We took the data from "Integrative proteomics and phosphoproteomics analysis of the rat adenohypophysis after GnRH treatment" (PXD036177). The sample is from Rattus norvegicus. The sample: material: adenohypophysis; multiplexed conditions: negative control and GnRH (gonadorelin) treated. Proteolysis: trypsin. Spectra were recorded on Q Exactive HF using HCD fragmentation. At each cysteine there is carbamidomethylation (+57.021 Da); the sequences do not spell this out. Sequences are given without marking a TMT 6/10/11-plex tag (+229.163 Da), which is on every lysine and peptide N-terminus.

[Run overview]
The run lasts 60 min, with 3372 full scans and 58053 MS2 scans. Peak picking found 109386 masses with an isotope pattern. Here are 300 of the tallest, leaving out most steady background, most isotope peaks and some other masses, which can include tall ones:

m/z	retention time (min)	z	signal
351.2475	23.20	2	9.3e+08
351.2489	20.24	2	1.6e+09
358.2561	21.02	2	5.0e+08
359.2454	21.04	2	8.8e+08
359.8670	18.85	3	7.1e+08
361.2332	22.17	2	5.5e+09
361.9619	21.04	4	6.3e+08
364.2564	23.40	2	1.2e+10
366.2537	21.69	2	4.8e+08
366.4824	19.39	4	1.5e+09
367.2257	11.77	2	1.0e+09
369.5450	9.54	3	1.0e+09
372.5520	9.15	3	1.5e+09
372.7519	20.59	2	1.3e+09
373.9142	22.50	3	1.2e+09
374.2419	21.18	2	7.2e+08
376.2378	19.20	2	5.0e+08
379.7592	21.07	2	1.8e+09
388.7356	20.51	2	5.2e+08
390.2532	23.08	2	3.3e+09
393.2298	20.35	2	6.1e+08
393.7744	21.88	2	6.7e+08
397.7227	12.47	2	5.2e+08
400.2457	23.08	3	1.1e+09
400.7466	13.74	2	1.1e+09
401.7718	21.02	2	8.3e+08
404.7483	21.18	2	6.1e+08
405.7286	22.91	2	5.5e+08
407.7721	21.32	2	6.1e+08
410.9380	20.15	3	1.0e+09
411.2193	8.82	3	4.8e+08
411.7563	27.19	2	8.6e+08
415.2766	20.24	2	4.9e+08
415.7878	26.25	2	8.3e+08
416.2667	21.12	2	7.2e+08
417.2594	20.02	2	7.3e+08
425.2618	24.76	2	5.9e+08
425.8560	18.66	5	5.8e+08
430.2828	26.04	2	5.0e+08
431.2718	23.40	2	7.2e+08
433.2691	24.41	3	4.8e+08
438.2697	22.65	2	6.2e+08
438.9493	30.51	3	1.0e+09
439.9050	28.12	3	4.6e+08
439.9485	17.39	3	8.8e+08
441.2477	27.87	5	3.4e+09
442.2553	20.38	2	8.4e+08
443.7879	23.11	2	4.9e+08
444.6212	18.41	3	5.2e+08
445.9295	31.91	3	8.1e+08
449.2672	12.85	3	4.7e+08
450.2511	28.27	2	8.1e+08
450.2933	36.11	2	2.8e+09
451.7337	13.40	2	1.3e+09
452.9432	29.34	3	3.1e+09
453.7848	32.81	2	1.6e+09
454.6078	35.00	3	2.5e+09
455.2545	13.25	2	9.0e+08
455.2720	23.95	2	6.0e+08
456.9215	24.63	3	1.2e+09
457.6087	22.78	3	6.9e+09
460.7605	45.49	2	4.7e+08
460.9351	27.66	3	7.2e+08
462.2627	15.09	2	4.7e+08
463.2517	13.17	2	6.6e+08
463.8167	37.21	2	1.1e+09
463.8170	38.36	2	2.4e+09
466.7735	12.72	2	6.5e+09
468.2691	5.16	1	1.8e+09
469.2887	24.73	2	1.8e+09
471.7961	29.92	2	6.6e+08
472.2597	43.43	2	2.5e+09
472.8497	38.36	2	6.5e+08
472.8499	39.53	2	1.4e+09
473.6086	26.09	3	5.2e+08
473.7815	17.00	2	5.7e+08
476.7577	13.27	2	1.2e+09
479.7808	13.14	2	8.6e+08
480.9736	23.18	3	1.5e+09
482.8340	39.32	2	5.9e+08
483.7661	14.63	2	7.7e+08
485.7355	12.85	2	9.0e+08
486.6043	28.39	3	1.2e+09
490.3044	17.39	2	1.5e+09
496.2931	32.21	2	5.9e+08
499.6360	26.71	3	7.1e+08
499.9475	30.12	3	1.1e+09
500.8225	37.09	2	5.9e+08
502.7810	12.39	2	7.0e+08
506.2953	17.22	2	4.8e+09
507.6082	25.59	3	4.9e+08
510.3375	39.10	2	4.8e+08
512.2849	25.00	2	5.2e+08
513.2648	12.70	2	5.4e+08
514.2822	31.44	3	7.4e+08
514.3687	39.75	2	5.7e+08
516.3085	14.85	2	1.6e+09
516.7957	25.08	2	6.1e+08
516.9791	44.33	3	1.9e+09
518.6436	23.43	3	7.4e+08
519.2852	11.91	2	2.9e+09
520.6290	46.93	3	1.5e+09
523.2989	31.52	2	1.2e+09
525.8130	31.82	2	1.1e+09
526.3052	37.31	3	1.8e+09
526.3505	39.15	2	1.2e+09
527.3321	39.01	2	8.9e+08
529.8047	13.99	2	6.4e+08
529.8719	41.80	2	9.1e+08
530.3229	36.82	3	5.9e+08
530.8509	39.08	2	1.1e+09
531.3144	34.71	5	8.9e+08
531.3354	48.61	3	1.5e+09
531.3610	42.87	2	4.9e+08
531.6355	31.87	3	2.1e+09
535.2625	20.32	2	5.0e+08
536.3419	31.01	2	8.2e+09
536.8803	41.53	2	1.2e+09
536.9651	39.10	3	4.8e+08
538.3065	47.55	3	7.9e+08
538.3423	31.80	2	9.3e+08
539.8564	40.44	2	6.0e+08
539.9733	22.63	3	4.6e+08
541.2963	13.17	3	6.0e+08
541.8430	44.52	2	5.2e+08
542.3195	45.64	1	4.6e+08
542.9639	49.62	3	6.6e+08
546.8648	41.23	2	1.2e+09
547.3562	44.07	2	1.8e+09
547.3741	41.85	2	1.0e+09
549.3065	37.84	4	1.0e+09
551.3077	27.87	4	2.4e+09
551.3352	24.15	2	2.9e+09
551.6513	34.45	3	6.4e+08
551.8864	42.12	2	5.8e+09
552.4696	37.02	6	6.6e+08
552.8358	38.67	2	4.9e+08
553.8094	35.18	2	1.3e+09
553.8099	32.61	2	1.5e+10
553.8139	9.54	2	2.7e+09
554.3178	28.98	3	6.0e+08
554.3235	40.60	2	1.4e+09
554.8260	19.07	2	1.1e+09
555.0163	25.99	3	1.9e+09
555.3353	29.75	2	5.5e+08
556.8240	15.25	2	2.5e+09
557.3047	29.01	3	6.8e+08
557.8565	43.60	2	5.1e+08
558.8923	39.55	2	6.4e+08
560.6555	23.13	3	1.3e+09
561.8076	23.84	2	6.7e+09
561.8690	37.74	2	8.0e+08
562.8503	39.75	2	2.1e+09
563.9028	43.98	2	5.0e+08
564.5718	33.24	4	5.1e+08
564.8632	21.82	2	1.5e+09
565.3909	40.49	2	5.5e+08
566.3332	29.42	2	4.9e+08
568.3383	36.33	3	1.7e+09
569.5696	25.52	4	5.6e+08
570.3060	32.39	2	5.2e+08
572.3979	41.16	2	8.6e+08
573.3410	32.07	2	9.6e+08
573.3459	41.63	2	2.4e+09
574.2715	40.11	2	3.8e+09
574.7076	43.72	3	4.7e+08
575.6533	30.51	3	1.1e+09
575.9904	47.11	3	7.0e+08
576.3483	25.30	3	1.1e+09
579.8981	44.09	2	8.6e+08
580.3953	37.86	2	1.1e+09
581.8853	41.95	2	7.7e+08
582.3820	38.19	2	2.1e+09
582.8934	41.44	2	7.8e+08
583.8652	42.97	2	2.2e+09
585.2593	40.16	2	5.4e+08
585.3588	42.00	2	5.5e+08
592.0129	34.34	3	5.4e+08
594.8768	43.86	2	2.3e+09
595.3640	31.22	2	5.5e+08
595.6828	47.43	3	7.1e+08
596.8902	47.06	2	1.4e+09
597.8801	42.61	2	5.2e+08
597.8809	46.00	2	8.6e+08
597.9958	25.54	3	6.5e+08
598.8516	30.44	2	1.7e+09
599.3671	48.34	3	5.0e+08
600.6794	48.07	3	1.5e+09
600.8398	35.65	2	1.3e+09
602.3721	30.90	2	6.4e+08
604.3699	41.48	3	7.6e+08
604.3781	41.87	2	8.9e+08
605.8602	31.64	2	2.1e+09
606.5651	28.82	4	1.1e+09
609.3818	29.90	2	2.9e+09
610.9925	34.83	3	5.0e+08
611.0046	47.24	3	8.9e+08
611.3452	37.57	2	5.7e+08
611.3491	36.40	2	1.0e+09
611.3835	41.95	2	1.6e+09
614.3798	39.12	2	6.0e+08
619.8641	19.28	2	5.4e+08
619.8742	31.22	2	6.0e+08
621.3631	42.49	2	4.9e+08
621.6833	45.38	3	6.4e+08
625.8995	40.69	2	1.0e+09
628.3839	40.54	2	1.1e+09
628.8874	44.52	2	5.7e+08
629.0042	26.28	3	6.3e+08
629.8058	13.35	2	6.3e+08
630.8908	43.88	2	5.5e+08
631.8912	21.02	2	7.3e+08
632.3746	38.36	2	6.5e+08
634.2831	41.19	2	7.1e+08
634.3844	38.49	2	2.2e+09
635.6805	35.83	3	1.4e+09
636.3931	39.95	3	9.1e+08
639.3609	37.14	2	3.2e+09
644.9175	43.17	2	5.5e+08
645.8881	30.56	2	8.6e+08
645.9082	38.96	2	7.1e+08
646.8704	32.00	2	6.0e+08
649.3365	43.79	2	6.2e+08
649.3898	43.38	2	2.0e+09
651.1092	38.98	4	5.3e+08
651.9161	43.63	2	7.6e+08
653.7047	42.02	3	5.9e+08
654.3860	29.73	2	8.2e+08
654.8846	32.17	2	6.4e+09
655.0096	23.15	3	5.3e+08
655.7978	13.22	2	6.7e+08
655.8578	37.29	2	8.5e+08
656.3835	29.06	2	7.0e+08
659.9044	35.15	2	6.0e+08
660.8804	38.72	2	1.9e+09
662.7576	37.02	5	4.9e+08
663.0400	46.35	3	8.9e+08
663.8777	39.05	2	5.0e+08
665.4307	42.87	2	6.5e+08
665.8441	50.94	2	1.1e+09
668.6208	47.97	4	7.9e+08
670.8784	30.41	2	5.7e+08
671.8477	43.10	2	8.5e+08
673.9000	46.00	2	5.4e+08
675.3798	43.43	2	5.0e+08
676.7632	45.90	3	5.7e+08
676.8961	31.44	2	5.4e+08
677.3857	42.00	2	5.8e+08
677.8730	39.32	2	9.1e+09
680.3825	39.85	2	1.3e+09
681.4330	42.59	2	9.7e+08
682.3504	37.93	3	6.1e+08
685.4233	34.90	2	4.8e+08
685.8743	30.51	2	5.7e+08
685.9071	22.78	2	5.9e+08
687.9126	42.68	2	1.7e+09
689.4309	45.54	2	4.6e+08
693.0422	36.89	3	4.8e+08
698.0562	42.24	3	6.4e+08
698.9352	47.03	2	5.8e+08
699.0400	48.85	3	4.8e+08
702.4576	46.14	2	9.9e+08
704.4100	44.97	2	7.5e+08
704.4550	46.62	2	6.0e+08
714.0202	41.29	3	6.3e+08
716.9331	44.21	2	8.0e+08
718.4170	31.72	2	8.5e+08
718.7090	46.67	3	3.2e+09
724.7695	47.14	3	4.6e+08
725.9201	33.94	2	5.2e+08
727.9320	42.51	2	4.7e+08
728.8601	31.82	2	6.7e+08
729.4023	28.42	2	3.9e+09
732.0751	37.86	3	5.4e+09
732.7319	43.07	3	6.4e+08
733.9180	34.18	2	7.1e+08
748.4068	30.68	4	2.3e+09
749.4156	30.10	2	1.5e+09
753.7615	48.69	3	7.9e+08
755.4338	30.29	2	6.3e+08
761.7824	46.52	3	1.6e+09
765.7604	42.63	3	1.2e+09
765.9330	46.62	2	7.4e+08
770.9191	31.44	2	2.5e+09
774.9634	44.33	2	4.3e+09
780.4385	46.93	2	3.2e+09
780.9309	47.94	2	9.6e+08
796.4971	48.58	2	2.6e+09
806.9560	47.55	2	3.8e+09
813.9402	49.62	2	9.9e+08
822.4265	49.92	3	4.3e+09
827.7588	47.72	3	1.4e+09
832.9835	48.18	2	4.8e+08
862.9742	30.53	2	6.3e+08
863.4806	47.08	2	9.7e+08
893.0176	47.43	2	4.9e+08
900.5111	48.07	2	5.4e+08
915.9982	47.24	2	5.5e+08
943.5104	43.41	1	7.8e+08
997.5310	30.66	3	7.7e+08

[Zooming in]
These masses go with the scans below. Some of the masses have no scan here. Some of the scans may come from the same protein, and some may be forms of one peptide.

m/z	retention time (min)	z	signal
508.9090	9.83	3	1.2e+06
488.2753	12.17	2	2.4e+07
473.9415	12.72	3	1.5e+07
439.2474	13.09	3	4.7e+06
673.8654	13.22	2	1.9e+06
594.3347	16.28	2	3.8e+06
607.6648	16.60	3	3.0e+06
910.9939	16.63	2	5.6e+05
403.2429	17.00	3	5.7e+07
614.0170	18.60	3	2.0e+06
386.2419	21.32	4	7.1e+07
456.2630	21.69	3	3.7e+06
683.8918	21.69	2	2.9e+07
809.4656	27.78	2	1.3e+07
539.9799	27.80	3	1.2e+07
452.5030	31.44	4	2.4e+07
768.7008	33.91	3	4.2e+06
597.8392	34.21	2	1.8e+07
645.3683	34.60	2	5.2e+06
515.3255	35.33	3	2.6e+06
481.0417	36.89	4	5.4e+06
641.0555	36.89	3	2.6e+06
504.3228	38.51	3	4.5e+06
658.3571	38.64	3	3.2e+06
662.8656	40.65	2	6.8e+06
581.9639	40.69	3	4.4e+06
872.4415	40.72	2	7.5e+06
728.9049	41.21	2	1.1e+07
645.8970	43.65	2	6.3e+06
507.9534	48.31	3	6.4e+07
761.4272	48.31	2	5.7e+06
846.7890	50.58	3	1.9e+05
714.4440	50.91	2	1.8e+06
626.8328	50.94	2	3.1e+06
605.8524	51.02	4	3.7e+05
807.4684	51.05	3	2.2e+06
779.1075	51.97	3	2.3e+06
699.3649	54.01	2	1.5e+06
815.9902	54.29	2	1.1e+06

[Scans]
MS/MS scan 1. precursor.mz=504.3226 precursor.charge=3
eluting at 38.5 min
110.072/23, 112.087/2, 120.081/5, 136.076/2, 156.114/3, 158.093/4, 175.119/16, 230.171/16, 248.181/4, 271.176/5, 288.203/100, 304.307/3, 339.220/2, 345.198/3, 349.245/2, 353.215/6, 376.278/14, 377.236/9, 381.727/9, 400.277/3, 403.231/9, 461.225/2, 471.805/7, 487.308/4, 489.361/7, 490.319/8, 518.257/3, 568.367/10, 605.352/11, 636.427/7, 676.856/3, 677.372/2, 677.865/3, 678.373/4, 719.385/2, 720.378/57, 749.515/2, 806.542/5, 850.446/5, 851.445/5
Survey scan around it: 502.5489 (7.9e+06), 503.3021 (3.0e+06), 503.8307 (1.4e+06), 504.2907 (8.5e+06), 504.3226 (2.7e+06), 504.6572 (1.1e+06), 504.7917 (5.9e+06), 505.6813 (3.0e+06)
Leading candidate: VAPAHGLFLK
How sure: 99%
Protein: tRNA pseudouridine synthase (Pusl1, A0A8I6A202)
Fragment assignments:
- imm(H), 110.072
- imm(F), 120.081
- intact tag, 230.171
- b5++, 353.215
- y1, 376.278
- b6++, 381.727
- b2, 400.277
- y2, 489.361
- b4, 568.367
- y3, 636.427
- y4, 749.515
- y5, 806.542

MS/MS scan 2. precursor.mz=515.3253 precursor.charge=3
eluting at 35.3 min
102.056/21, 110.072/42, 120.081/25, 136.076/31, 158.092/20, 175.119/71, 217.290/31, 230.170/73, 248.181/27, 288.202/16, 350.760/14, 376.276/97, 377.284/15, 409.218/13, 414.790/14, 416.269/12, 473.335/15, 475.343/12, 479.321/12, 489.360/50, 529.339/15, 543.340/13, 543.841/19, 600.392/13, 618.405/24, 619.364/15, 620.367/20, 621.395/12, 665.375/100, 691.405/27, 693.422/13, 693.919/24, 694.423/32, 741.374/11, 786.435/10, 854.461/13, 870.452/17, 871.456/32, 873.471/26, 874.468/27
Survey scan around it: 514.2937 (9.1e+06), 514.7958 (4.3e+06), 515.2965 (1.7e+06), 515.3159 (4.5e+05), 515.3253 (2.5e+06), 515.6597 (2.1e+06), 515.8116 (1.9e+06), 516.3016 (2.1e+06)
Leading candidate: LDKELLAQR
How sure: 90%
Protein: Cingulin (Cgn, A0ABK0LBY8)
Fragment assignments:
- imm(E), 102.056
- y1-NH3, 158.092
- y1, 175.119
- intact tag, 230.170
- b5++, 529.339
- y7++, 543.841
- y5, 600.392
- b7++, 621.395

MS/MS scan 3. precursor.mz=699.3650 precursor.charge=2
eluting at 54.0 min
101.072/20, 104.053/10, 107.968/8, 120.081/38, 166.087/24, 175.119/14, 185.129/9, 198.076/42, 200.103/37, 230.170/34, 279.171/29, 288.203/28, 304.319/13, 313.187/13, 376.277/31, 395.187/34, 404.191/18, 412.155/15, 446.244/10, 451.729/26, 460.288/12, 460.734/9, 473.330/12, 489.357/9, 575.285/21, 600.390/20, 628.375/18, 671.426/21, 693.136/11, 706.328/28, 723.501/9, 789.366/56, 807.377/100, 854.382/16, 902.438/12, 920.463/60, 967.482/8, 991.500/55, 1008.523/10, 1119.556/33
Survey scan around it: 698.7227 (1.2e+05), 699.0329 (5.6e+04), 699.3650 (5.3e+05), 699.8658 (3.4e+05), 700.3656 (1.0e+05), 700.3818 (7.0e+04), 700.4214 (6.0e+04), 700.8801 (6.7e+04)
Leading candidate: SEEMTLAQLF
How sure: 99%
Protein: V-type proton ATPase 116 kDa subunit a 1 (Atp6v0a1, P25286)
Fragment assignments:
- imm(Q), 101.072
- imm(M), 104.053
- imm(F), 120.081
- y1, 166.087
- int(LA), 185.129
- int(AQ), 200.103
- intact tag, 230.170
- y2, 279.171
- int(LAQ), 313.187
- b2, 446.244
- b3, 575.285
- b4, 706.328
- b5-H2O, 789.366
- b5, 807.377
- b6, 920.463
- b7, 991.500
- b8, 1119.556

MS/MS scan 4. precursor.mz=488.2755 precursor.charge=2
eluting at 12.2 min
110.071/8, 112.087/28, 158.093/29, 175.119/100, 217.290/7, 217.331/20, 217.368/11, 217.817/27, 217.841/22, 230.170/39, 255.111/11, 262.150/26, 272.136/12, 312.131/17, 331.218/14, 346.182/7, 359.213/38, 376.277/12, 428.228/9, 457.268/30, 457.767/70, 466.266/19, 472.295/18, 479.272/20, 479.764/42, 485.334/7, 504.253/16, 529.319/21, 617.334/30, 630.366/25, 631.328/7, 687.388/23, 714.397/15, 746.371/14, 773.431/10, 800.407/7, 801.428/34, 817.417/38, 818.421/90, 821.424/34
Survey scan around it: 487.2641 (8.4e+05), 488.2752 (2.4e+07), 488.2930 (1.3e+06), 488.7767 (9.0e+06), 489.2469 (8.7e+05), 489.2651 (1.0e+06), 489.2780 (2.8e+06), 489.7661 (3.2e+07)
Leading candidate: ELGTGNR
How sure: 99%
Protein: Prolyl 4-hydroxylase subunit alpha-1 (P4ha1, P54001)
Fragment assignments:
- imm(R-NH3), 112.087
- y1-NH3, 158.093
- y1, 175.119
- intact tag, 230.170
- y2-NH3, 272.136
- a1, 331.218
- y3, 346.182
- b1, 359.213
- b2, 472.295
- precursor-H2O++, 479.272
- precursor-NH3++, 479.764
- y5, 504.253
- b3, 529.319
- y6, 617.334
- b4, 630.366
- b5, 687.388
- a6, 773.431
- b6, 801.428

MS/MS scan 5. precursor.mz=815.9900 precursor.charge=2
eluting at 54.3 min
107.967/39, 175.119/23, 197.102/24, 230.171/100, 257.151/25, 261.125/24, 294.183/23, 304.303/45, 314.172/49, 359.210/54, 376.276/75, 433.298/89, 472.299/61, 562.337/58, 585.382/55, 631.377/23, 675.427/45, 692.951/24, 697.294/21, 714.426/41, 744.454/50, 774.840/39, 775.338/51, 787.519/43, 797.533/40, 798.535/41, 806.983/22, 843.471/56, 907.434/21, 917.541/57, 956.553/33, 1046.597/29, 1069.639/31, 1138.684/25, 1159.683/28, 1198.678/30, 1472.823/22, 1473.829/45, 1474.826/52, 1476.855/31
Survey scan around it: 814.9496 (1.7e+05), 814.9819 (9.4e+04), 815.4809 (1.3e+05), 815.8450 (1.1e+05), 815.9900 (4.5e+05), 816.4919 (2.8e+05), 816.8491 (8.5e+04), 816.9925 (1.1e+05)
Leading candidate: ELLEELLEGK
How sure: 99%
Protein: Cingulin (Cgn, A0ABK0LBY8)
Fragment assignments:
- intact tag, 230.171
- b1, 359.210
- y1, 376.276
- y2, 433.298
- b2, 472.299
- y3, 562.337
- b3, 585.382
- y4, 675.427
- b4, 714.426
- precursor-H2O++, 806.983
- b5, 843.471
- y6, 917.541
- b6, 956.553
- y7, 1046.597
- b7, 1069.639
- y8, 1159.683
- b8, 1198.678

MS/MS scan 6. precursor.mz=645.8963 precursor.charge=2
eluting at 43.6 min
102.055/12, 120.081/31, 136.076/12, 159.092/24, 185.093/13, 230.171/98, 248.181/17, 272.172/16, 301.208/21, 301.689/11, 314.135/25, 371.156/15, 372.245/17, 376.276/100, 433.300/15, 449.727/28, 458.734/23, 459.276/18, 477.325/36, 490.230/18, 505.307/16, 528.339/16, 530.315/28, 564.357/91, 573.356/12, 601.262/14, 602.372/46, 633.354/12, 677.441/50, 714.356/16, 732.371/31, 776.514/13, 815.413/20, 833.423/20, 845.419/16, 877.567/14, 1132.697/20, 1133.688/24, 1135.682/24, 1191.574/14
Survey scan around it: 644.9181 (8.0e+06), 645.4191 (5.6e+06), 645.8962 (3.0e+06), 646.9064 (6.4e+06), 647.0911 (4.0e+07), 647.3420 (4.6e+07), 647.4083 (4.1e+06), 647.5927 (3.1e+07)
Leading candidate: WTAIVDK
How sure: 35%
Alternative assignments: EGTLREK 20%; something else 45%
Different peptides fit this precursor.
Protein: Importin 7 (Predicted), isoform CRA_c (Ipo7, A6I801), if the peptide is right
Fragment assignments, taking the likeliest candidate:
- imm(W), 159.092
- intact tag, 230.171
- y1, 376.276
- y3-NH3, 573.356

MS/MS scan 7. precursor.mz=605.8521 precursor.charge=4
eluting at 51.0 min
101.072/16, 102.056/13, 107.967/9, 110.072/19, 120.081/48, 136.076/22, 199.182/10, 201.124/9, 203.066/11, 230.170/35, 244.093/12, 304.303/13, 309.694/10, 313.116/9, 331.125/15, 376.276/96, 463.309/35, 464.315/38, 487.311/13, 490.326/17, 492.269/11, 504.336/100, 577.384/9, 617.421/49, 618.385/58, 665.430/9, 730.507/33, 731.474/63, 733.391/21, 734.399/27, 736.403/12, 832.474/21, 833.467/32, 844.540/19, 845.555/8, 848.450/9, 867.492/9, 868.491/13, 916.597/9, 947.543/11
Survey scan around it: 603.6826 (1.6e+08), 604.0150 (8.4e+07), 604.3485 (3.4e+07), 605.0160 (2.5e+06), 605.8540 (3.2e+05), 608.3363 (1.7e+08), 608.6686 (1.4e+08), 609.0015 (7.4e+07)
Leading candidate: FIQLLSDQSDQSVLIQK
How sure: 99%
Protein: Importin 7 (Predicted), isoform CRA_c (Ipo7, A6I801)
Fragment assignments:
- imm(Q), 101.072
- imm(F), 120.081
- int(LS), 201.124
- int(SD), 203.066
- intact tag, 230.170
- int(DQ), 244.093
- int(SDQ-H2O), 313.116
- int(SDQ), 331.125
- y1, 376.276
- y2-NH3, 487.311
- b2, 490.326
- y2, 504.336
- y3, 617.421
- b3, 618.385
- y4, 730.507
- b4, 731.474
- y11-H2O++, 736.403
- b5, 844.540
- y6, 916.597

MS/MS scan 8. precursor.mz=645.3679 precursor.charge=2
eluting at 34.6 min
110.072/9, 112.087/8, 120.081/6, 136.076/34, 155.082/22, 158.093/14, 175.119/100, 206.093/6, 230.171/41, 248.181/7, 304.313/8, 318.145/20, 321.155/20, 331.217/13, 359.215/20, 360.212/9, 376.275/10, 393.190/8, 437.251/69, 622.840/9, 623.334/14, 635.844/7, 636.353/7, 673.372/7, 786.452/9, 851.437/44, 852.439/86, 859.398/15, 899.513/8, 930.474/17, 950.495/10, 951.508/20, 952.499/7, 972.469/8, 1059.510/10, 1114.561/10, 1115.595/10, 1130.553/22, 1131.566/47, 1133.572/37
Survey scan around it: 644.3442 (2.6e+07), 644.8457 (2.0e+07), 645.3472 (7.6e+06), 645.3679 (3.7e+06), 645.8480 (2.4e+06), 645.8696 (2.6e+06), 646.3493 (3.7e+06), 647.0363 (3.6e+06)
Leading candidate: NTVELLTDR
How sure: 90%
Protein: Cingulin (Cgn, A0ABK0LBY8)
Fragment assignments:
- imm(R-NH3), 112.087
- y1-NH3, 158.093
- y1, 175.119
- intact tag, 230.171
- precursor-H2O++, 636.353
- b4, 673.372
- b5, 786.452
- b8, 1115.595

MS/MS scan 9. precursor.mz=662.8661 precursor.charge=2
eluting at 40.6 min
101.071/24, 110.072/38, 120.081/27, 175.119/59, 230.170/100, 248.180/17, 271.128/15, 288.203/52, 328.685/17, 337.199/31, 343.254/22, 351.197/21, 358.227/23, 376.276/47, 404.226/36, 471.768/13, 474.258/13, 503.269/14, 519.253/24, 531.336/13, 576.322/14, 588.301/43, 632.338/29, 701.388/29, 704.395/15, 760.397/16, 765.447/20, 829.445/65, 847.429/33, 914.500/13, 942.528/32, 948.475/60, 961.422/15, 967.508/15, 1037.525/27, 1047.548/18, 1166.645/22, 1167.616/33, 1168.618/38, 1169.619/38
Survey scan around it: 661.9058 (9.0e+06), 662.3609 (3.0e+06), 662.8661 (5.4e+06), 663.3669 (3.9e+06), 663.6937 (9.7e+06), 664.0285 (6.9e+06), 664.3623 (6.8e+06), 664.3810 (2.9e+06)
Leading candidate: QAFGAFGEIR
How sure: 99%
Protein: A-kinase anchoring protein 17A (Akap17a, F1MAF2)
Fragment assignments:
- imm(Q), 101.071
- imm(F), 120.081
- y1, 175.119
- intact tag, 230.170
- y2, 288.203
- b1, 358.227
- y4, 474.258
- b5, 704.395
- y9, 967.508
- b8, 1037.525

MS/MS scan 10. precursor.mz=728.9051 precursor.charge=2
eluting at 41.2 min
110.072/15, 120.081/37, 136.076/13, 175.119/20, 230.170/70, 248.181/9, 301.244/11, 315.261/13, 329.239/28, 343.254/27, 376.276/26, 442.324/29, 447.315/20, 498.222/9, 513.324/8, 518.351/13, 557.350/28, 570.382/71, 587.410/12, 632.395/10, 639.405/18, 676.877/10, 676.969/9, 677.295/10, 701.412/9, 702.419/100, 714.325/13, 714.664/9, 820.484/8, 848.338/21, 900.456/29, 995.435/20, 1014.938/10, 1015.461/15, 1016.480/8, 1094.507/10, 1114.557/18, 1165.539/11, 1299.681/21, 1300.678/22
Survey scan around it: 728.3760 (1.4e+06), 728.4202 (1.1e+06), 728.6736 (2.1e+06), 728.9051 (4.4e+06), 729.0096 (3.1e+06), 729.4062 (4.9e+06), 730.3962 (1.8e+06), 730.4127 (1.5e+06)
Leading candidate: IVDAYGIGTYR
How sure: 55%
Alternative assignments: something else 45%
Protein: V-type proton ATPase 116 kDa subunit a 1 (Atp6v0a1, P25286), if the peptide is right
Fragment assignments:
- imm(Y), 136.076
- y1, 175.119
- intact tag, 230.170
- a1, 315.261
- b1, 343.254
- b2, 442.324
- b3, 557.350
- y8, 900.456
- y10, 1114.557

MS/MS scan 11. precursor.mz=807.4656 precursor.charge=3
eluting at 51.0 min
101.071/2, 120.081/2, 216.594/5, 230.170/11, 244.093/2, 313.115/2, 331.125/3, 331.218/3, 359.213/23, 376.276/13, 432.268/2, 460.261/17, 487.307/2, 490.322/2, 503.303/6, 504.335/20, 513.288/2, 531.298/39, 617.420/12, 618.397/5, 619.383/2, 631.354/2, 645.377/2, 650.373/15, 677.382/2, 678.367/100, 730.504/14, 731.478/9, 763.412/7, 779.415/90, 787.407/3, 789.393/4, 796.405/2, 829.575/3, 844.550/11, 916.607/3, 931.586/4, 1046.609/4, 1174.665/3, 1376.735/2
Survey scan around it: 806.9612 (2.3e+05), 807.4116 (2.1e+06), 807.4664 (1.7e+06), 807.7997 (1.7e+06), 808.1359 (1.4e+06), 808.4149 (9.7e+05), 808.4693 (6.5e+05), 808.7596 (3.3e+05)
The same neutral mass as scan 7, at another charge and at about the same time. Recurring here: that scan's b2, b4, b5, y1, y2, y3, y4 and y6.
Leading candidate: FIQLLSDQSDQSVLIQK
How sure: 99%
Protein: Importin 7 (Predicted), isoform CRA_c (Ipo7, A6I801)
Fragment assignments:
- imm(Q), 101.071
- imm(F), 120.081
- intact tag, 230.170
- int(SDQ-H2O), 313.115
- int(SDQ), 331.125
- y1, 376.276
- y2-NH3, 487.307
- b2, 490.322
- y2, 504.335
- y3, 617.420
- y4, 730.504
- b4, 731.478
- y5, 829.575
- b5, 844.550
- y6, 916.607
- b6, 931.586
- b7, 1046.609
- b8, 1174.665
- b10, 1376.735

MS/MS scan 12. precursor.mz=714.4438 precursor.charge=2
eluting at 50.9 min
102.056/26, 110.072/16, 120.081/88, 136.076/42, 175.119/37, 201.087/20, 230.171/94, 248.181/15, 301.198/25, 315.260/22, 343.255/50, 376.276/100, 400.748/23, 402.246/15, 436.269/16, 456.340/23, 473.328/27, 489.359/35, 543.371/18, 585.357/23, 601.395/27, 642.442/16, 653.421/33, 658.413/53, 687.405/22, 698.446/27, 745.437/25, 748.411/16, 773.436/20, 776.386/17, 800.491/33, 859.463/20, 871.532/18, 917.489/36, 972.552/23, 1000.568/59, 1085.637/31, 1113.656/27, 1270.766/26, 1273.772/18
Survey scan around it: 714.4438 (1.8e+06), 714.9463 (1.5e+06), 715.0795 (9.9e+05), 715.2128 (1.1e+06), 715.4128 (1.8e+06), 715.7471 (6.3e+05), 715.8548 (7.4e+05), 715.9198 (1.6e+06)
Leading candidate: LLLNTLENLR
How sure: 99%
Protein: Importin 7 (Predicted), isoform CRA_c (Ipo7, A6I801)
Fragment assignments:
- imm(E), 102.056
- y1, 175.119
- intact tag, 230.171
- a1, 315.260
- b1, 343.255
- y3, 402.246
- b2, 456.340
- y7, 859.463
- y8, 972.552
- y9, 1085.637

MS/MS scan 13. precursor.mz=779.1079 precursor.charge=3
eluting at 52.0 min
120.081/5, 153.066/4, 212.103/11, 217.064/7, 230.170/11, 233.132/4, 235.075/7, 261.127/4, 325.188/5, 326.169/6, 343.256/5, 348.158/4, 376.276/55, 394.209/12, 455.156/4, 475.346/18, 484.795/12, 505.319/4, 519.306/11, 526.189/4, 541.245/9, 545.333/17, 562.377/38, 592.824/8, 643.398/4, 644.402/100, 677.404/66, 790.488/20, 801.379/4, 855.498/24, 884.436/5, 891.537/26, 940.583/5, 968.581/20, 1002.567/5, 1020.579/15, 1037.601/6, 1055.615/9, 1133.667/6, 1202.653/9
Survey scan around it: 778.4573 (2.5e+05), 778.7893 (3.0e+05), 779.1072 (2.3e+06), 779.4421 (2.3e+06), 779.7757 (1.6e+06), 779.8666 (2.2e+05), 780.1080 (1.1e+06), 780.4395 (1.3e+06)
Leading candidate: LMAVPNLSM(ox)LETIDSVK
How sure: 99%
Protein: Pyridoxal phosphate homeostasis protein (Plpbp, A0ABK0LN13)
Fragment assignments:
- int(PN), 212.103
- int(SM(ox)-H2O), 217.064
- intact tag, 230.170
- int(M(ox)L-CO), 233.132
- int(SM(ox)), 235.075
- int(M(ox)L), 261.127
- int(PNL), 325.188
- b1, 343.256
- int(LSM(ox)), 348.158
- y1, 376.276
- y2, 475.346
- b3, 545.333
- y3, 562.377
- b4, 644.402
- y4, 677.404
- y5, 790.488
- b6, 855.498
- y6, 891.537
- a7, 940.583
- b7, 968.581
- y7-H2O, 1002.567
- y7, 1020.579
- b8-H2O, 1037.601
- b8, 1055.615
- y8, 1133.667
- b9, 1202.653

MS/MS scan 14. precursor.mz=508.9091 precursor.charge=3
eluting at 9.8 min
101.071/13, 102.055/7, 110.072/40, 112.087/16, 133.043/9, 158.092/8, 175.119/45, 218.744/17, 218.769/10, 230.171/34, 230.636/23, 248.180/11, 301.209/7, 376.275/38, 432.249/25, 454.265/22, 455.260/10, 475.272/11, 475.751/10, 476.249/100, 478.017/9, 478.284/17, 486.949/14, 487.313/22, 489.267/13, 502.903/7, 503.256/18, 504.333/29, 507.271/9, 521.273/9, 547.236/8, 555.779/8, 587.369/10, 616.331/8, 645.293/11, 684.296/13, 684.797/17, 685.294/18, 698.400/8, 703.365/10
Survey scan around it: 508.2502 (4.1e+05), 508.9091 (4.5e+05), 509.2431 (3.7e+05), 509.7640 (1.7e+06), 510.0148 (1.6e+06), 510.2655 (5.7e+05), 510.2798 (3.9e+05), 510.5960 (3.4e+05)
Leading candidate: AMPSSCSDRER
How sure: 99%
Protein: A-kinase anchoring protein 17A (Akap17a, F1MAF2)
Fragment assignments:
- imm(E), 102.055
- imm(R-NH3), 112.087
- imm(C(cam)), 133.043
- y1-NH3, 158.092
- y1, 175.119
- intact tag, 230.171
- y3++, 230.636
- b1, 301.209
- b2, 432.249
- precursor-H2O+++, 502.903
- y9++, 547.236
- b4, 616.331
- y5-NH3, 645.293
- b5, 703.365

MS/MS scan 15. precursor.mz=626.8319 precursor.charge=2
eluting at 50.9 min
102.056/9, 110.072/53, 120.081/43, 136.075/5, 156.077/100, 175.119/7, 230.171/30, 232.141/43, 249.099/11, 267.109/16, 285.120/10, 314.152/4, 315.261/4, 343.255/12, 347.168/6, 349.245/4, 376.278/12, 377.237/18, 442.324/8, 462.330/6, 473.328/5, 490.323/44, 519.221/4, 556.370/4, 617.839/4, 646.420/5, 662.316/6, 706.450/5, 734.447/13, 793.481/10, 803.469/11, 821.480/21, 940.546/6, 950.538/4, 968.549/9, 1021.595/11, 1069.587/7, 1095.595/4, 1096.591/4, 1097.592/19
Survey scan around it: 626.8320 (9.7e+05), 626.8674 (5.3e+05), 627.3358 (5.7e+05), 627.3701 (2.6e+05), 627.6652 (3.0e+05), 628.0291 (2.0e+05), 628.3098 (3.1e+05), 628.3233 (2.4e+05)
Leading candidate: FLPFSFEH
How sure: 99%
Protein: V-type proton ATPase 116 kDa subunit a 1 (Atp6v0a1, P25286)
Fragment assignments:
- imm(E), 102.056
- imm(H), 110.072
- imm(F), 120.081
- y1, 156.077
- intact tag, 230.171
- y2-H2O, 267.109
- y2, 285.120
- a1, 349.245
- b1, 377.237
- a2, 462.330
- b2, 490.323
- y4, 519.221
- a4, 706.450
- b4, 734.447
- a5, 793.481
- b5-H2O, 803.469
- b5, 821.480
- a6, 940.546
- b6-H2O, 950.538
- b6, 968.549
- b7, 1097.592

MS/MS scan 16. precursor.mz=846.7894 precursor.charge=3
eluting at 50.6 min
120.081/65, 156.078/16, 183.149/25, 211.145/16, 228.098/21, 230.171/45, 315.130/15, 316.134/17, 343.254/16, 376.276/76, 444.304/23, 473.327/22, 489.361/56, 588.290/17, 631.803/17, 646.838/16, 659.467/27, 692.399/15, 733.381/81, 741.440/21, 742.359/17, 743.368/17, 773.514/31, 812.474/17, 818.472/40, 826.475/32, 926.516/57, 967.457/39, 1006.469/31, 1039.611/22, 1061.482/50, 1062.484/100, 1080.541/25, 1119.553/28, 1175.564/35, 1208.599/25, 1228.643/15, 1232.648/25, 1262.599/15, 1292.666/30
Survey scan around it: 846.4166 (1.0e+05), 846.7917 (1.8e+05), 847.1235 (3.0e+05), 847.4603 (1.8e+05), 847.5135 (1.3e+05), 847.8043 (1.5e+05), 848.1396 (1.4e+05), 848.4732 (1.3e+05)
Leading candidate: LWYCDLQQGSN(deam)GINGILK
How sure: 80%
Alternative assignments: something else 20%
Protein: Prolyl endopeptidase (Prep, O70196), if the peptide is right
Fragment assignments:
- intact tag, 230.171
- b1, 343.254
- y1, 376.276
- y2, 489.361
- y4, 659.467
- b3, 692.399
- y5, 773.514
- b5, 967.457
- b6, 1080.541
- b7, 1208.599

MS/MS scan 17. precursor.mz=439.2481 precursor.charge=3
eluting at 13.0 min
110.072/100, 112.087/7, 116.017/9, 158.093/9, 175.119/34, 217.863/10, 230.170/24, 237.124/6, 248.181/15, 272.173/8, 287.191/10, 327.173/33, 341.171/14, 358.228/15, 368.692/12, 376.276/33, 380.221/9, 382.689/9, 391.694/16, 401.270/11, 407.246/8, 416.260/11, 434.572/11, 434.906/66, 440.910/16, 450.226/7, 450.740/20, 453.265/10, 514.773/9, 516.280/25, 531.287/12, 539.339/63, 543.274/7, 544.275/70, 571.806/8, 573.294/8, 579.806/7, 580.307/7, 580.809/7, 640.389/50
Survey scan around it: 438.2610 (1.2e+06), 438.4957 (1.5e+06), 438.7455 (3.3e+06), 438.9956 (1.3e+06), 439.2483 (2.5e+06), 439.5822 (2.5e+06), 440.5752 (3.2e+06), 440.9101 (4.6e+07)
Leading candidate: GRDQVDQLR
How sure: 85%
Alternative assignments: something else 15%
Protein: Cingulin (Cgn, A0ABK0LBY8)
Fragment assignments:
- imm(R-NH3), 112.087
- y1-NH3, 158.093
- y1, 175.119
- intact tag, 230.170
- b1, 287.191
- y3, 416.260
- b6++, 450.740
- b7++, 514.773
- y4, 531.287

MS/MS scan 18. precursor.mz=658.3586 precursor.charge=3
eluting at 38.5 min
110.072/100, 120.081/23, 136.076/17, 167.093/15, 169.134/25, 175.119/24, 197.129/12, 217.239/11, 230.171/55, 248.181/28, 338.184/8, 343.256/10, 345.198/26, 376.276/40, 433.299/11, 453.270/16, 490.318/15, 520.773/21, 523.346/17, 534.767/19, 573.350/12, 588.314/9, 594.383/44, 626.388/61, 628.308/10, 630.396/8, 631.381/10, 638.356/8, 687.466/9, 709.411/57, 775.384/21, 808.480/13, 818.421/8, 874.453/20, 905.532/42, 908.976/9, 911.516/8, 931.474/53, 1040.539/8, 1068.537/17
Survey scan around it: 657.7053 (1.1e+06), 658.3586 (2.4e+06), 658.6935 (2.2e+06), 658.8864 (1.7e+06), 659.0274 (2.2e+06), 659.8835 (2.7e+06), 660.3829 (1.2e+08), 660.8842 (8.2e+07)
Leading candidate: DPEGFVGHPVN(deam)AFK
How sure: 99%
Protein: Prolyl 4-hydroxylase subunit alpha-1 (P4ha1, P54001)
Fragment assignments:
- imm(H), 110.072
- imm(F), 120.081
- int(PV-CO), 169.134
- int(PV), 197.129
- intact tag, 230.171
- b1, 345.198
- y1, 376.276
- y6++, 453.270
- y2, 523.346
- b8++, 534.767
- y3, 594.383
- y4, 709.411
- b5, 775.384
- y5, 808.480
- b6, 874.453
- y6, 905.532
- b7, 931.474
- a8, 1040.539
- b8, 1068.537

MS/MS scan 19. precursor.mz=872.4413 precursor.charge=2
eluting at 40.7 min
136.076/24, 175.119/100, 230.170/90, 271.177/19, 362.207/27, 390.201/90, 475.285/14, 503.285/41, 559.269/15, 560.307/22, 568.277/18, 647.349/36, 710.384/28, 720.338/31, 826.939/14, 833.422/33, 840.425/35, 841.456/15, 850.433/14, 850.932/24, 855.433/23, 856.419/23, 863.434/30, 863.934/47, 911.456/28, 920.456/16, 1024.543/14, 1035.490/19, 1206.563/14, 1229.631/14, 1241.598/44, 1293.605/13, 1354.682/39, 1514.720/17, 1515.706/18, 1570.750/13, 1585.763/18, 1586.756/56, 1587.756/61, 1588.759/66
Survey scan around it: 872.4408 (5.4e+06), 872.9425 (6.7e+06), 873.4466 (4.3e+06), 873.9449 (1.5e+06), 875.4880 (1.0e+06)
Leading candidate: CLGCISNTASYLR
How sure: 99%
Protein: V-type proton ATPase 116 kDa subunit a 1 (Atp6v0a1, P25286)
Fragment assignments:
- imm(Y), 136.076
- y1, 175.119
- intact tag, 230.170
- y2-NH3, 271.177
- a1, 362.207
- b1, 390.201
- b2, 503.285
- b3, 560.307
- y6, 710.384
- b4, 720.338
- b5, 833.422
- precursor-H2O++, 863.434
- precursor-NH3++, 863.934
- y8, 911.456
- b6, 920.456
- y9, 1024.543
- y11, 1241.598
- b10, 1293.605
- y12, 1354.682

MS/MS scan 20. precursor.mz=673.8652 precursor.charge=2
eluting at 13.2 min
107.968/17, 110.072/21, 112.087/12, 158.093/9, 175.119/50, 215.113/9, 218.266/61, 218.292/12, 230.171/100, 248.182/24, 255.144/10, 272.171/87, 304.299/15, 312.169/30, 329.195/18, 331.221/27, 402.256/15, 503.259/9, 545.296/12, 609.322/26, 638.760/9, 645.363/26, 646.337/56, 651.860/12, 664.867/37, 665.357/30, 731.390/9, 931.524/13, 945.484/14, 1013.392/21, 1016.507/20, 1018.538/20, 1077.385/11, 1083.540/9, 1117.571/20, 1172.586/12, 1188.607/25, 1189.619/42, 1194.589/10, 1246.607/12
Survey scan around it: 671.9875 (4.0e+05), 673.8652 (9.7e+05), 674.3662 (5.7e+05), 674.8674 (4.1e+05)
Leading candidate: TAGQGSISSPGR
How sure: 85%
Alternative assignments: something else 15%
Protein: Proline rich 36 (Prr36, D3ZUH5)
Fragment assignments:
- imm(R-NH3), 112.087
- y1-NH3, 158.093
- y1, 175.119
- y2-NH3, 215.113
- intact tag, 230.171
- y3-NH3, 312.169
- y3, 329.195
- b1, 331.221
- b2, 402.256
- y5, 503.259
- precursor-H2O++, 664.867
- precursor-NH3++, 665.357
- b6, 731.390
- y10, 945.484
- y11, 1016.507
- b9, 1018.538

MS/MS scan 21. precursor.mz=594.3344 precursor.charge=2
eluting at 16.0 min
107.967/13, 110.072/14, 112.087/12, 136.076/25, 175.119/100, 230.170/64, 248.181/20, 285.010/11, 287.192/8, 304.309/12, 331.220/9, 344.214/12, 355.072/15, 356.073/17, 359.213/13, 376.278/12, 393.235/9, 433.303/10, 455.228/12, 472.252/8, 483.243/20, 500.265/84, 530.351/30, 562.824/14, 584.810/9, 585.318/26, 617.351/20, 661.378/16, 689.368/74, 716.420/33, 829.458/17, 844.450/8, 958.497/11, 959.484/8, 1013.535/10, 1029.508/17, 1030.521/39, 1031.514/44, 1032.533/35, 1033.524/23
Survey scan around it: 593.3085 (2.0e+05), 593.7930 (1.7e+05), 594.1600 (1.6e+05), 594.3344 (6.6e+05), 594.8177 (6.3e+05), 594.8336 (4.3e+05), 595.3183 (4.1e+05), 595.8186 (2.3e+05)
Leading candidate: NSSVVPAER
How sure: 95%
Protein: Receptor-type tyrosine-protein phosphatase gamma (Ptprg, F1LP13)
Fragment assignments:
- imm(R-NH3), 112.087
- y1, 175.119
- intact tag, 230.170
- b1, 344.214
- y4-NH3, 455.228
- y4, 472.252
- b3-H2O, 500.265
- precursor-H2O++, 585.318
- b4, 617.351
- b5, 716.420
- y8, 844.450
- b8, 1013.535

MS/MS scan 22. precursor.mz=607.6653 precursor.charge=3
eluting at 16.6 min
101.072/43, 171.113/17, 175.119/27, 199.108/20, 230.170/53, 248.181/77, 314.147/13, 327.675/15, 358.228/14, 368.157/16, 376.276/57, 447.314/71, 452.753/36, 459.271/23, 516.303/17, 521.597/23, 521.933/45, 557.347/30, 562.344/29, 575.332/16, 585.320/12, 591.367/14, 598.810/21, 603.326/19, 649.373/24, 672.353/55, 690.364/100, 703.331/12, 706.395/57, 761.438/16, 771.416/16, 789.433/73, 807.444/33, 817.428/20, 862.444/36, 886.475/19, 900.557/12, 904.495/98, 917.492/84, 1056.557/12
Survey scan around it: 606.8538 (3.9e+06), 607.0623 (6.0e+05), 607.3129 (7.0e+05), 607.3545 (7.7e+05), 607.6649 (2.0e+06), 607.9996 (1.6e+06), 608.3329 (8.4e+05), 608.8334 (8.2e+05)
Leading candidate: QTGSSVQPTGSDAK
How sure: 99%
Protein: A-kinase anchoring protein 17A (Akap17a, F1MAF2)
Fragment assignments:
- imm(Q), 101.072
- int(PT-CO), 171.113
- int(PT), 199.108
- intact tag, 230.170
- b1, 358.228
- y1, 376.276
- y2, 447.314
- y7++, 452.753
- b3, 516.303
- y3, 562.344
- b4-H2O, 585.320
- b4, 603.326
- y4, 649.373
- b5-H2O, 672.353
- b5, 690.364
- y5, 706.395
- a6, 761.438
- b6-H2O, 771.416
- b6, 789.433
- y6, 807.444
- y7, 904.495
- b7, 917.492

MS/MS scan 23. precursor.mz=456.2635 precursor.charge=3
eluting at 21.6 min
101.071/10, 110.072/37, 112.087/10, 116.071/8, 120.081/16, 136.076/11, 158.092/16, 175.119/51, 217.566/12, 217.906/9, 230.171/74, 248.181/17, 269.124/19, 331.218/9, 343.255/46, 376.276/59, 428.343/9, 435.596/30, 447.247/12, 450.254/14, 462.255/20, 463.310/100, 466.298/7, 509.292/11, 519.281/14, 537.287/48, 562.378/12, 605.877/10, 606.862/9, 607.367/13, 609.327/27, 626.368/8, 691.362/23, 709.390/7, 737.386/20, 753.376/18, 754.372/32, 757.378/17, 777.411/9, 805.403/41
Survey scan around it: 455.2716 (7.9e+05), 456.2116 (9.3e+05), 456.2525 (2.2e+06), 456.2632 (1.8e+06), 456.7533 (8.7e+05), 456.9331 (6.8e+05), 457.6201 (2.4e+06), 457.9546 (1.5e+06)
Leading candidate: YGSPGNVSK
How sure: 99%
Protein: Importin 7 (Predicted), isoform CRA_c (Ipo7, A6I801)
Fragment assignments:
- imm(Y), 136.076
- intact tag, 230.171
- int(PGN), 269.124
- y1, 376.276
- b2, 450.254
- y2, 463.310
- a3, 509.292
- b3-H2O, 519.281
- b3, 537.287
- y3, 562.378
- b5, 691.362
- a6, 777.411
- b6, 805.403

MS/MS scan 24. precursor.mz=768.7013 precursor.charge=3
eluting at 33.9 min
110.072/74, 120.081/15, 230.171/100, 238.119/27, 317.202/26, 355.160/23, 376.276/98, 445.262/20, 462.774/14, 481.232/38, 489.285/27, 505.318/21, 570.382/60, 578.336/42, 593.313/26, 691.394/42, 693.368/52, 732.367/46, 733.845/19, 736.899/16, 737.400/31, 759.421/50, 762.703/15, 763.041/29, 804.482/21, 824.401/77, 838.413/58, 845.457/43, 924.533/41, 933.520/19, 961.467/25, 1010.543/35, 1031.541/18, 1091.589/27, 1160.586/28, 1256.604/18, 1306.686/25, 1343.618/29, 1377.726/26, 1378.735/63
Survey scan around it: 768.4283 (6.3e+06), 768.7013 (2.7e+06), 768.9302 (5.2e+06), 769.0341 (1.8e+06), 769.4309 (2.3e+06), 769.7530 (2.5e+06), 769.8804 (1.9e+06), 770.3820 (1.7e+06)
Leading candidate: FTDSGTPSSFSHMDSDK
How sure: 99%
Protein: Torsin-1A-interacting protein 2 (Tor1aip2, Q6P752)
Fragment assignments:
- imm(H), 110.072
- imm(F), 120.081
- intact tag, 230.171
- y1, 376.276
- y6++, 481.232
- y3, 578.336
- b3, 593.313
- y4, 693.368
- y11++, 733.845
- precursor-H2O+++, 762.703
- precursor-H2O+++ isotope, 763.041
- y5, 824.401
- b6, 838.413
- y6, 961.467
- b10, 1256.604
- b11, 1343.618
Likely also present: SQSAEIWEK, charge 2, m/z 768.43; its peaks: b2 445.262, y2 505.318, y3 691.394, y4 804.482, b6 845.457, y5 933.520, b7 1031.541, y7 1091.589, b8 1160.586

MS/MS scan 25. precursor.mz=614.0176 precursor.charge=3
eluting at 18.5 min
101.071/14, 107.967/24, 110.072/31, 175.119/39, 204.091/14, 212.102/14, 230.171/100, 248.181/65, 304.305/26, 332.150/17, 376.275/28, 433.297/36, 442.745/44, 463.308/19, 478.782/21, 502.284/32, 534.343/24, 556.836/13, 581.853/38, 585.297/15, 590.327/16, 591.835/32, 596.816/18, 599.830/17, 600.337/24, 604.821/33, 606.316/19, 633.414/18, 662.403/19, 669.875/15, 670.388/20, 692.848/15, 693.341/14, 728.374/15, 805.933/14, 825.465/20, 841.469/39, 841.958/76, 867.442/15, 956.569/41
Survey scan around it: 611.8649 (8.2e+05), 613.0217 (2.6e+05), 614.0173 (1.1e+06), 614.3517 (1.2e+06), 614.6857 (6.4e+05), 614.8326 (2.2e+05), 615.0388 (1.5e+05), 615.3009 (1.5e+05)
Leading candidate: GSQPERPPEAVSK
How sure: 98%
Protein: Nuclear speckle splicing regulatory protein 1 (Nsrp1, Q4FZU3)
Fragment assignments:
- imm(Q), 101.071
- intact tag, 230.171
- y1, 376.275
- b6++, 442.745
- y2, 463.308
- y7++, 478.782
- b3, 502.284
- y8++, 556.836
- y4, 633.414
- y10++, 669.875
- b5, 728.374
- b6-NH3, 867.442
- y7, 956.569

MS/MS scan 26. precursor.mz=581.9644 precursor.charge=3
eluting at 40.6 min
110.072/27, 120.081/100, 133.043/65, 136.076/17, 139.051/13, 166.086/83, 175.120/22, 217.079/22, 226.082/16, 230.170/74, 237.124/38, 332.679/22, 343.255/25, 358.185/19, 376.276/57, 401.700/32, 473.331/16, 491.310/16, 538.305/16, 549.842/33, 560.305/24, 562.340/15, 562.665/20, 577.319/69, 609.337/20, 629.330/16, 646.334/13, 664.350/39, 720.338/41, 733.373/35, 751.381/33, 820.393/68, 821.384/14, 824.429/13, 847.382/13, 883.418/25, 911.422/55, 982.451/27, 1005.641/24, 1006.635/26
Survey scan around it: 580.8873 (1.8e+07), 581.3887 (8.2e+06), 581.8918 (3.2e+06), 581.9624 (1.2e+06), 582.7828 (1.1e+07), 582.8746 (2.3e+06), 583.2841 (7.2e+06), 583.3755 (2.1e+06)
The same neutral mass as scan 19, in a different charge state and at about the same time. Recurring here: scan 19's b3, b4 and y1.
Leading candidate: CLGCISNTASYLR
How sure: 80%
Alternative assignments: something else 20%
Protein: V-type proton ATPase 116 kDa subunit a 1 (Atp6v0a1, P25286), if the peptide is right
Fragment assignments:
- imm(C(cam)), 133.043
- imm(Y), 136.076
- y1, 175.120
- intact tag, 230.170
- y4, 538.305
- b3, 560.305
- y5, 609.337
- b4, 720.338
- y7, 824.429

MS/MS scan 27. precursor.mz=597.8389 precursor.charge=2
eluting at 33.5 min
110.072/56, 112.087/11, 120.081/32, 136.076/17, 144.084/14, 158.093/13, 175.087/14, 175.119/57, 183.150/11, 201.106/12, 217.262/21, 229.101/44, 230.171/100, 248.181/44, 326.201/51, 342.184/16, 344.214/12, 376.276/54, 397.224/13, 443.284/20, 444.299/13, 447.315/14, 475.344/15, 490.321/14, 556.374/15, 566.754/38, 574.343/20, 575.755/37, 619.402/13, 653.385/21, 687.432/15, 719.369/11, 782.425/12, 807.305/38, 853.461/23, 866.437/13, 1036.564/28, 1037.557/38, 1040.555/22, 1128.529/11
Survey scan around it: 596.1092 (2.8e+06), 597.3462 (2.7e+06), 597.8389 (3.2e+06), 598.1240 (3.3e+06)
Leading candidate: VGSTIFGER
How sure: 90%
Protein: Pyridoxal phosphate homeostasis protein (Plpbp, A0ABK0LN13)
Fragment assignments:
- imm(R-NH3), 112.087
- imm(F), 120.081
- y1-NH3, 158.093
- y1, 175.119
- intact tag, 230.171
- b4, 574.343
- b5, 687.432
- y8, 866.437

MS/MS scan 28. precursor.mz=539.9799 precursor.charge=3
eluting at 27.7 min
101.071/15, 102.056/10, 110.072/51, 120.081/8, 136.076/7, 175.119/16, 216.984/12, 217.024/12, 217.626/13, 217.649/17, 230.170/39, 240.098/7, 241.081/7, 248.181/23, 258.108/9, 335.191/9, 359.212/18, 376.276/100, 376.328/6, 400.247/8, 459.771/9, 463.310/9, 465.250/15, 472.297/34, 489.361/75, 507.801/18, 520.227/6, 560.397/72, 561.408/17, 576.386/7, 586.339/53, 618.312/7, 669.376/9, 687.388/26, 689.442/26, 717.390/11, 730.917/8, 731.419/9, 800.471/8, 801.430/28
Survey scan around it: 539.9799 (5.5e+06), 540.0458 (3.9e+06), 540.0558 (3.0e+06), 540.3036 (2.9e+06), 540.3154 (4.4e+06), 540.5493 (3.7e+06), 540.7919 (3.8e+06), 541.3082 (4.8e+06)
Leading candidate: EINTNQEALK
How sure: 99%
Protein: V-type proton ATPase 116 kDa subunit a 1 (Atp6v0a1, P25286)
Fragment assignments:
- imm(Q), 101.071
- imm(E), 102.056
- intact tag, 230.170
- int(QE-H2O), 240.098
- int(QE), 258.108
- b1, 359.212
- y1, 376.276
- y5-H2O++, 400.247
- b2, 472.297
- y2, 489.361
- y3, 560.397
- b3, 586.339
- b4-H2O, 669.376
- b4, 687.388
- y4, 689.442
- y5-NH3, 800.471
- b5, 801.430

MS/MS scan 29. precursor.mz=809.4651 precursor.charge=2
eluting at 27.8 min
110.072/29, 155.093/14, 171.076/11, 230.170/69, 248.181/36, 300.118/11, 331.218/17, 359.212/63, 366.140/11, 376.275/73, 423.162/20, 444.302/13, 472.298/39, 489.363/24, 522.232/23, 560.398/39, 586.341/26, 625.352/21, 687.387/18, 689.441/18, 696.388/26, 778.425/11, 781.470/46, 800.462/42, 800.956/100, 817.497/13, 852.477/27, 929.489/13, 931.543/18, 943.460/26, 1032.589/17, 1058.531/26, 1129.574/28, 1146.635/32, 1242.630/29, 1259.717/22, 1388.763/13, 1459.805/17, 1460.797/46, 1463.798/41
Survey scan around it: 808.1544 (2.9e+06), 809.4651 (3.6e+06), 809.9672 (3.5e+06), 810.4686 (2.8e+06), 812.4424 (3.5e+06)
The same neutral mass as scan 28, at another charge and at about the same time. The peaks in common include scan 28's b1, b2, b3, b4, y1, y2, y3 and y4.
Leading candidate: EINTNQEALK
How sure: 99%
Protein: V-type proton ATPase 116 kDa subunit a 1 (Atp6v0a1, P25286)
Fragment assignments:
- intact tag, 230.170
- a1, 331.218
- b1, 359.212
- y1, 376.275
- a2, 444.302
- b2, 472.298
- y2, 489.363
- y3, 560.398
- b3, 586.341
- b4, 687.387
- y4, 689.441
- precursor-H2O++, 800.462
- precursor-NH3++, 800.956
- y5, 817.497
- b6, 929.489
- y6, 931.543
- y7, 1032.589
- b7, 1058.531
- b8, 1129.574
- y8, 1146.635
- y9, 1259.717

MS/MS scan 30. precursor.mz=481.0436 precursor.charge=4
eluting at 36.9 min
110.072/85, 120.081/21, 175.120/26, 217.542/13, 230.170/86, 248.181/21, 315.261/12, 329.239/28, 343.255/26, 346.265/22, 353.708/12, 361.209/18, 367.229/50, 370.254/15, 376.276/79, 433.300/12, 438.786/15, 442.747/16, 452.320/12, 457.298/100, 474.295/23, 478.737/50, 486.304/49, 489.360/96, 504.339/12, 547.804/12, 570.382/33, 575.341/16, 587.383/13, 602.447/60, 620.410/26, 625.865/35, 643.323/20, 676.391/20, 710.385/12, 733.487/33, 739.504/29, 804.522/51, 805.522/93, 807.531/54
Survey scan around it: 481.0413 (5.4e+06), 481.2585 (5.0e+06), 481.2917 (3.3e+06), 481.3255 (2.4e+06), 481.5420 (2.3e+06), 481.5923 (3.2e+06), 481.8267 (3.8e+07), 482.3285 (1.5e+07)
Leading candidate: VQLTTCIHHIIK
How sure: 99%
Protein: Importin 7 (Predicted), isoform CRA_c (Ipo7, A6I801)
Fragment assignments:
- imm(H), 110.072
- intact tag, 230.170
- b1, 329.239
- y4++, 370.254
- y1, 376.276
- y5++, 438.786
- b2, 457.298
- y2, 489.360
- b3, 570.382
- y7++, 575.341
- y3, 602.447
- y8++, 625.865
- y9++, 676.391
- y4, 739.504

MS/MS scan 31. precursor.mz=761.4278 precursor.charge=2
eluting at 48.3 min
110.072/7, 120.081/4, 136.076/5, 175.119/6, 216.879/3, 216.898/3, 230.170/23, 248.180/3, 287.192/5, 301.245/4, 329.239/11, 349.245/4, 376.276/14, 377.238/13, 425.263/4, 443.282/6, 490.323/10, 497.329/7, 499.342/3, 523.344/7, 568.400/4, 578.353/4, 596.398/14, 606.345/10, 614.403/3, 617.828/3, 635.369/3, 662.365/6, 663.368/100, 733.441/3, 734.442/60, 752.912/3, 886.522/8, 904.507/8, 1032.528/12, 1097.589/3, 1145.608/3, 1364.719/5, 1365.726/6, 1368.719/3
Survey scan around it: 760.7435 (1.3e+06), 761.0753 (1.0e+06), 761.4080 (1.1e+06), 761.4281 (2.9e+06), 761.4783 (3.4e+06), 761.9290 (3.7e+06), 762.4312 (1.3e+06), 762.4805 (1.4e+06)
Compared with scan 15, the neutral mass is about 269.19 Da heavier. Recurring here: scan 15's b1, b2, b4 and b7. Shifted by that mass: that scan's y1 to 425.263 (y3 here).
Leading candidate: FLPFSFEHIR
How sure: 98%
Protein: V-type proton ATPase 116 kDa subunit a 1 (Atp6v0a1, P25286)
Fragment assignments:
- imm(H), 110.072
- imm(F), 120.081
- y1, 175.119
- intact tag, 230.170
- a1, 349.245
- b1, 377.238
- y3, 425.263
- b2, 490.323
- b8++, 617.828
- b4, 734.442
- precursor-NH3++, 752.912
- y8, 1032.528
- b7, 1097.589
- y9, 1145.608

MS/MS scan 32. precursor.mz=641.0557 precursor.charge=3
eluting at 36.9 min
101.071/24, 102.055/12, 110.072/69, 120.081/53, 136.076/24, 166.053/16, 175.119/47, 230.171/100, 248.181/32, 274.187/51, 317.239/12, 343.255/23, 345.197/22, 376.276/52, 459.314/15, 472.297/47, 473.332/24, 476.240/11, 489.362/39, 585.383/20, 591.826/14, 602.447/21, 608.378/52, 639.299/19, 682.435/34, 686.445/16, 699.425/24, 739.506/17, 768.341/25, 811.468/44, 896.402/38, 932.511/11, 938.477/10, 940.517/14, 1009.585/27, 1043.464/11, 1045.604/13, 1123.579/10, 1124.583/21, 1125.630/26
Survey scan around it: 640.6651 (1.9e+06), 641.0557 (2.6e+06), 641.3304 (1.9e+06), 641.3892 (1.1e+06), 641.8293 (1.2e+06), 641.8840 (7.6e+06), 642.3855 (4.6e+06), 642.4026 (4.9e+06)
The same neutral mass as scan 30, at another charge and at about the same time. Shared peaks include that scan's y1, y2, y3 and y4.
Leading candidate: VQLTTCIHHIIK
How sure: 99%
Protein: Importin 7 (Predicted), isoform CRA_c (Ipo7, A6I801)
Fragment assignments:
- imm(Q), 101.071
- imm(H), 110.072
- intact tag, 230.171
- y1, 376.276
- y2, 489.362
- b8++, 591.826
- y3, 602.447
- y4, 739.506
- b6, 932.511
- b7, 1045.604

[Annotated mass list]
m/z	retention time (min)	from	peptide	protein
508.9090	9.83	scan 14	AMPSSCSDRER	Akap17a
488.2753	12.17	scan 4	ELGTGNR	P4ha1
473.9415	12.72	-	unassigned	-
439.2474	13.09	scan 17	GRDQVDQLR	Cgn
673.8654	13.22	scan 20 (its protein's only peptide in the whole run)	TAGQGSISSPGR	Prr36 (rests on one peptide)
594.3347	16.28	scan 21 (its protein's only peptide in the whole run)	NSSVVPAER	Ptprg (rests on one peptide)
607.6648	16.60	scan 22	QTGSSVQPTGSDAK	Akap17a
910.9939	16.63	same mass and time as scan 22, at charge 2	QTGSSVQPTGSDAK	Akap17a
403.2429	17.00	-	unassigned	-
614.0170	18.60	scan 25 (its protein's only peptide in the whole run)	GSQPERPPEAVSK	Nsrp1 (rests on one peptide)
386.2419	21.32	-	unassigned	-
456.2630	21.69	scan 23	YGSPGNVSK	Ipo7
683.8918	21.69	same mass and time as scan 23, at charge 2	YGSPGNVSK	Ipo7
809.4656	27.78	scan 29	EINTNQEALK	Atp6v0a1
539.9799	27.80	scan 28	EINTNQEALK	Atp6v0a1
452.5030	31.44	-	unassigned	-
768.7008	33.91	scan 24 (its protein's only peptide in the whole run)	FTDSGTPSSFSHMDSDK	Tor1aip2 (rests on one peptide)
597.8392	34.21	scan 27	VGSTIFGER	Plpbp
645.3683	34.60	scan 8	NTVELLTDR	Cgn
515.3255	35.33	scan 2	LDKELLAQR	Cgn
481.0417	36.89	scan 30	VQLTTCIHHIIK	Ipo7
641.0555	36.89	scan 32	VQLTTCIHHIIK	Ipo7
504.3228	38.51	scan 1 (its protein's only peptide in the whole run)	VAPAHGLFLK	Pusl1 (rests on one peptide)
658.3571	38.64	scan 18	DPEGFVGHPVN(deam)AFK	P4ha1
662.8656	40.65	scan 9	QAFGAFGEIR	Akap17a
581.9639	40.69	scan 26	CLGCISNTASYLR (uncertain)	Atp6v0a1, if the peptide is right
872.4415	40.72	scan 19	CLGCISNTASYLR	Atp6v0a1
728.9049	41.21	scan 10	IVDAYGIGTYR (uncertain)	Atp6v0a1, if the peptide is right
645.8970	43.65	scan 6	WTAIVDK (only a guess)	Ipo7, if the peptide is right
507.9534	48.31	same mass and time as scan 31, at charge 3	FLPFSFEHIR	Atp6v0a1
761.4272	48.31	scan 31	FLPFSFEHIR	Atp6v0a1
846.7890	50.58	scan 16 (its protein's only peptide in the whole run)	LWYCDLQQGSN(deam)GINGILK (uncertain)	Prep, if the peptide is right (rests on one peptide)
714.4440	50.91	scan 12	LLLNTLENLR	Ipo7
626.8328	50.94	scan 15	FLPFSFEH	Atp6v0a1
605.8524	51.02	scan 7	FIQLLSDQSDQSVLIQK	Ipo7
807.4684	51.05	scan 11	FIQLLSDQSDQSVLIQK	Ipo7
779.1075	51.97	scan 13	LMAVPNLSM(ox)LETIDSVK	Plpbp
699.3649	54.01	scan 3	SEEMTLAQLF	Atp6v0a1
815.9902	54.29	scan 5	ELLEELLEGK	Cgn

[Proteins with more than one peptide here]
- Scans 2, 5, 8 and 17: 4 peptides of Cingulin (Cgn, A0ABK0LBY8). These scans cover residues 484-493, 944-952, 993-1001 and 1005-1013 of its 1213 residues.
- Scans 3, 15, 19, 28, 29 and 31: 5 peptides of V-type proton ATPase 116 kDa subunit a 1 (Atp6v0a1, P25286). These scans cover residues 7-16, 110-119, 729-741 and 823-832 of its 838 residues. Scans 10 and 26 may belong here too.
- Scans 4 and 18: 2 peptides of Prolyl 4-hydroxylase subunit alpha-1 (P4ha1, P54001). These scans cover residues 73-86 and 443-449 of its 534 residues.
- Scans 7, 11, 12, 23, 30 and 32: 4 peptides of Importin 7 (Predicted), isoform CRA_c (Ipo7, A6I801). These scans cover residues 108-119, 185-201, 275-283 and 796-805 of its 1038 residues. Scan 6 may belong here too.
- Scans 9, 14 and 22: 3 peptides of A-kinase anchoring protein 17A (Akap17a, F1MAF2). These scans cover residues 192-201, 566-579 and 638-648 of its 712 residues.
- Scans 13 and 27: 2 peptides of Pyridoxal phosphate homeostasis protein (Plpbp, A0ABK0LN13). These scans cover residues 105-121 and 264-272 of its 297 residues.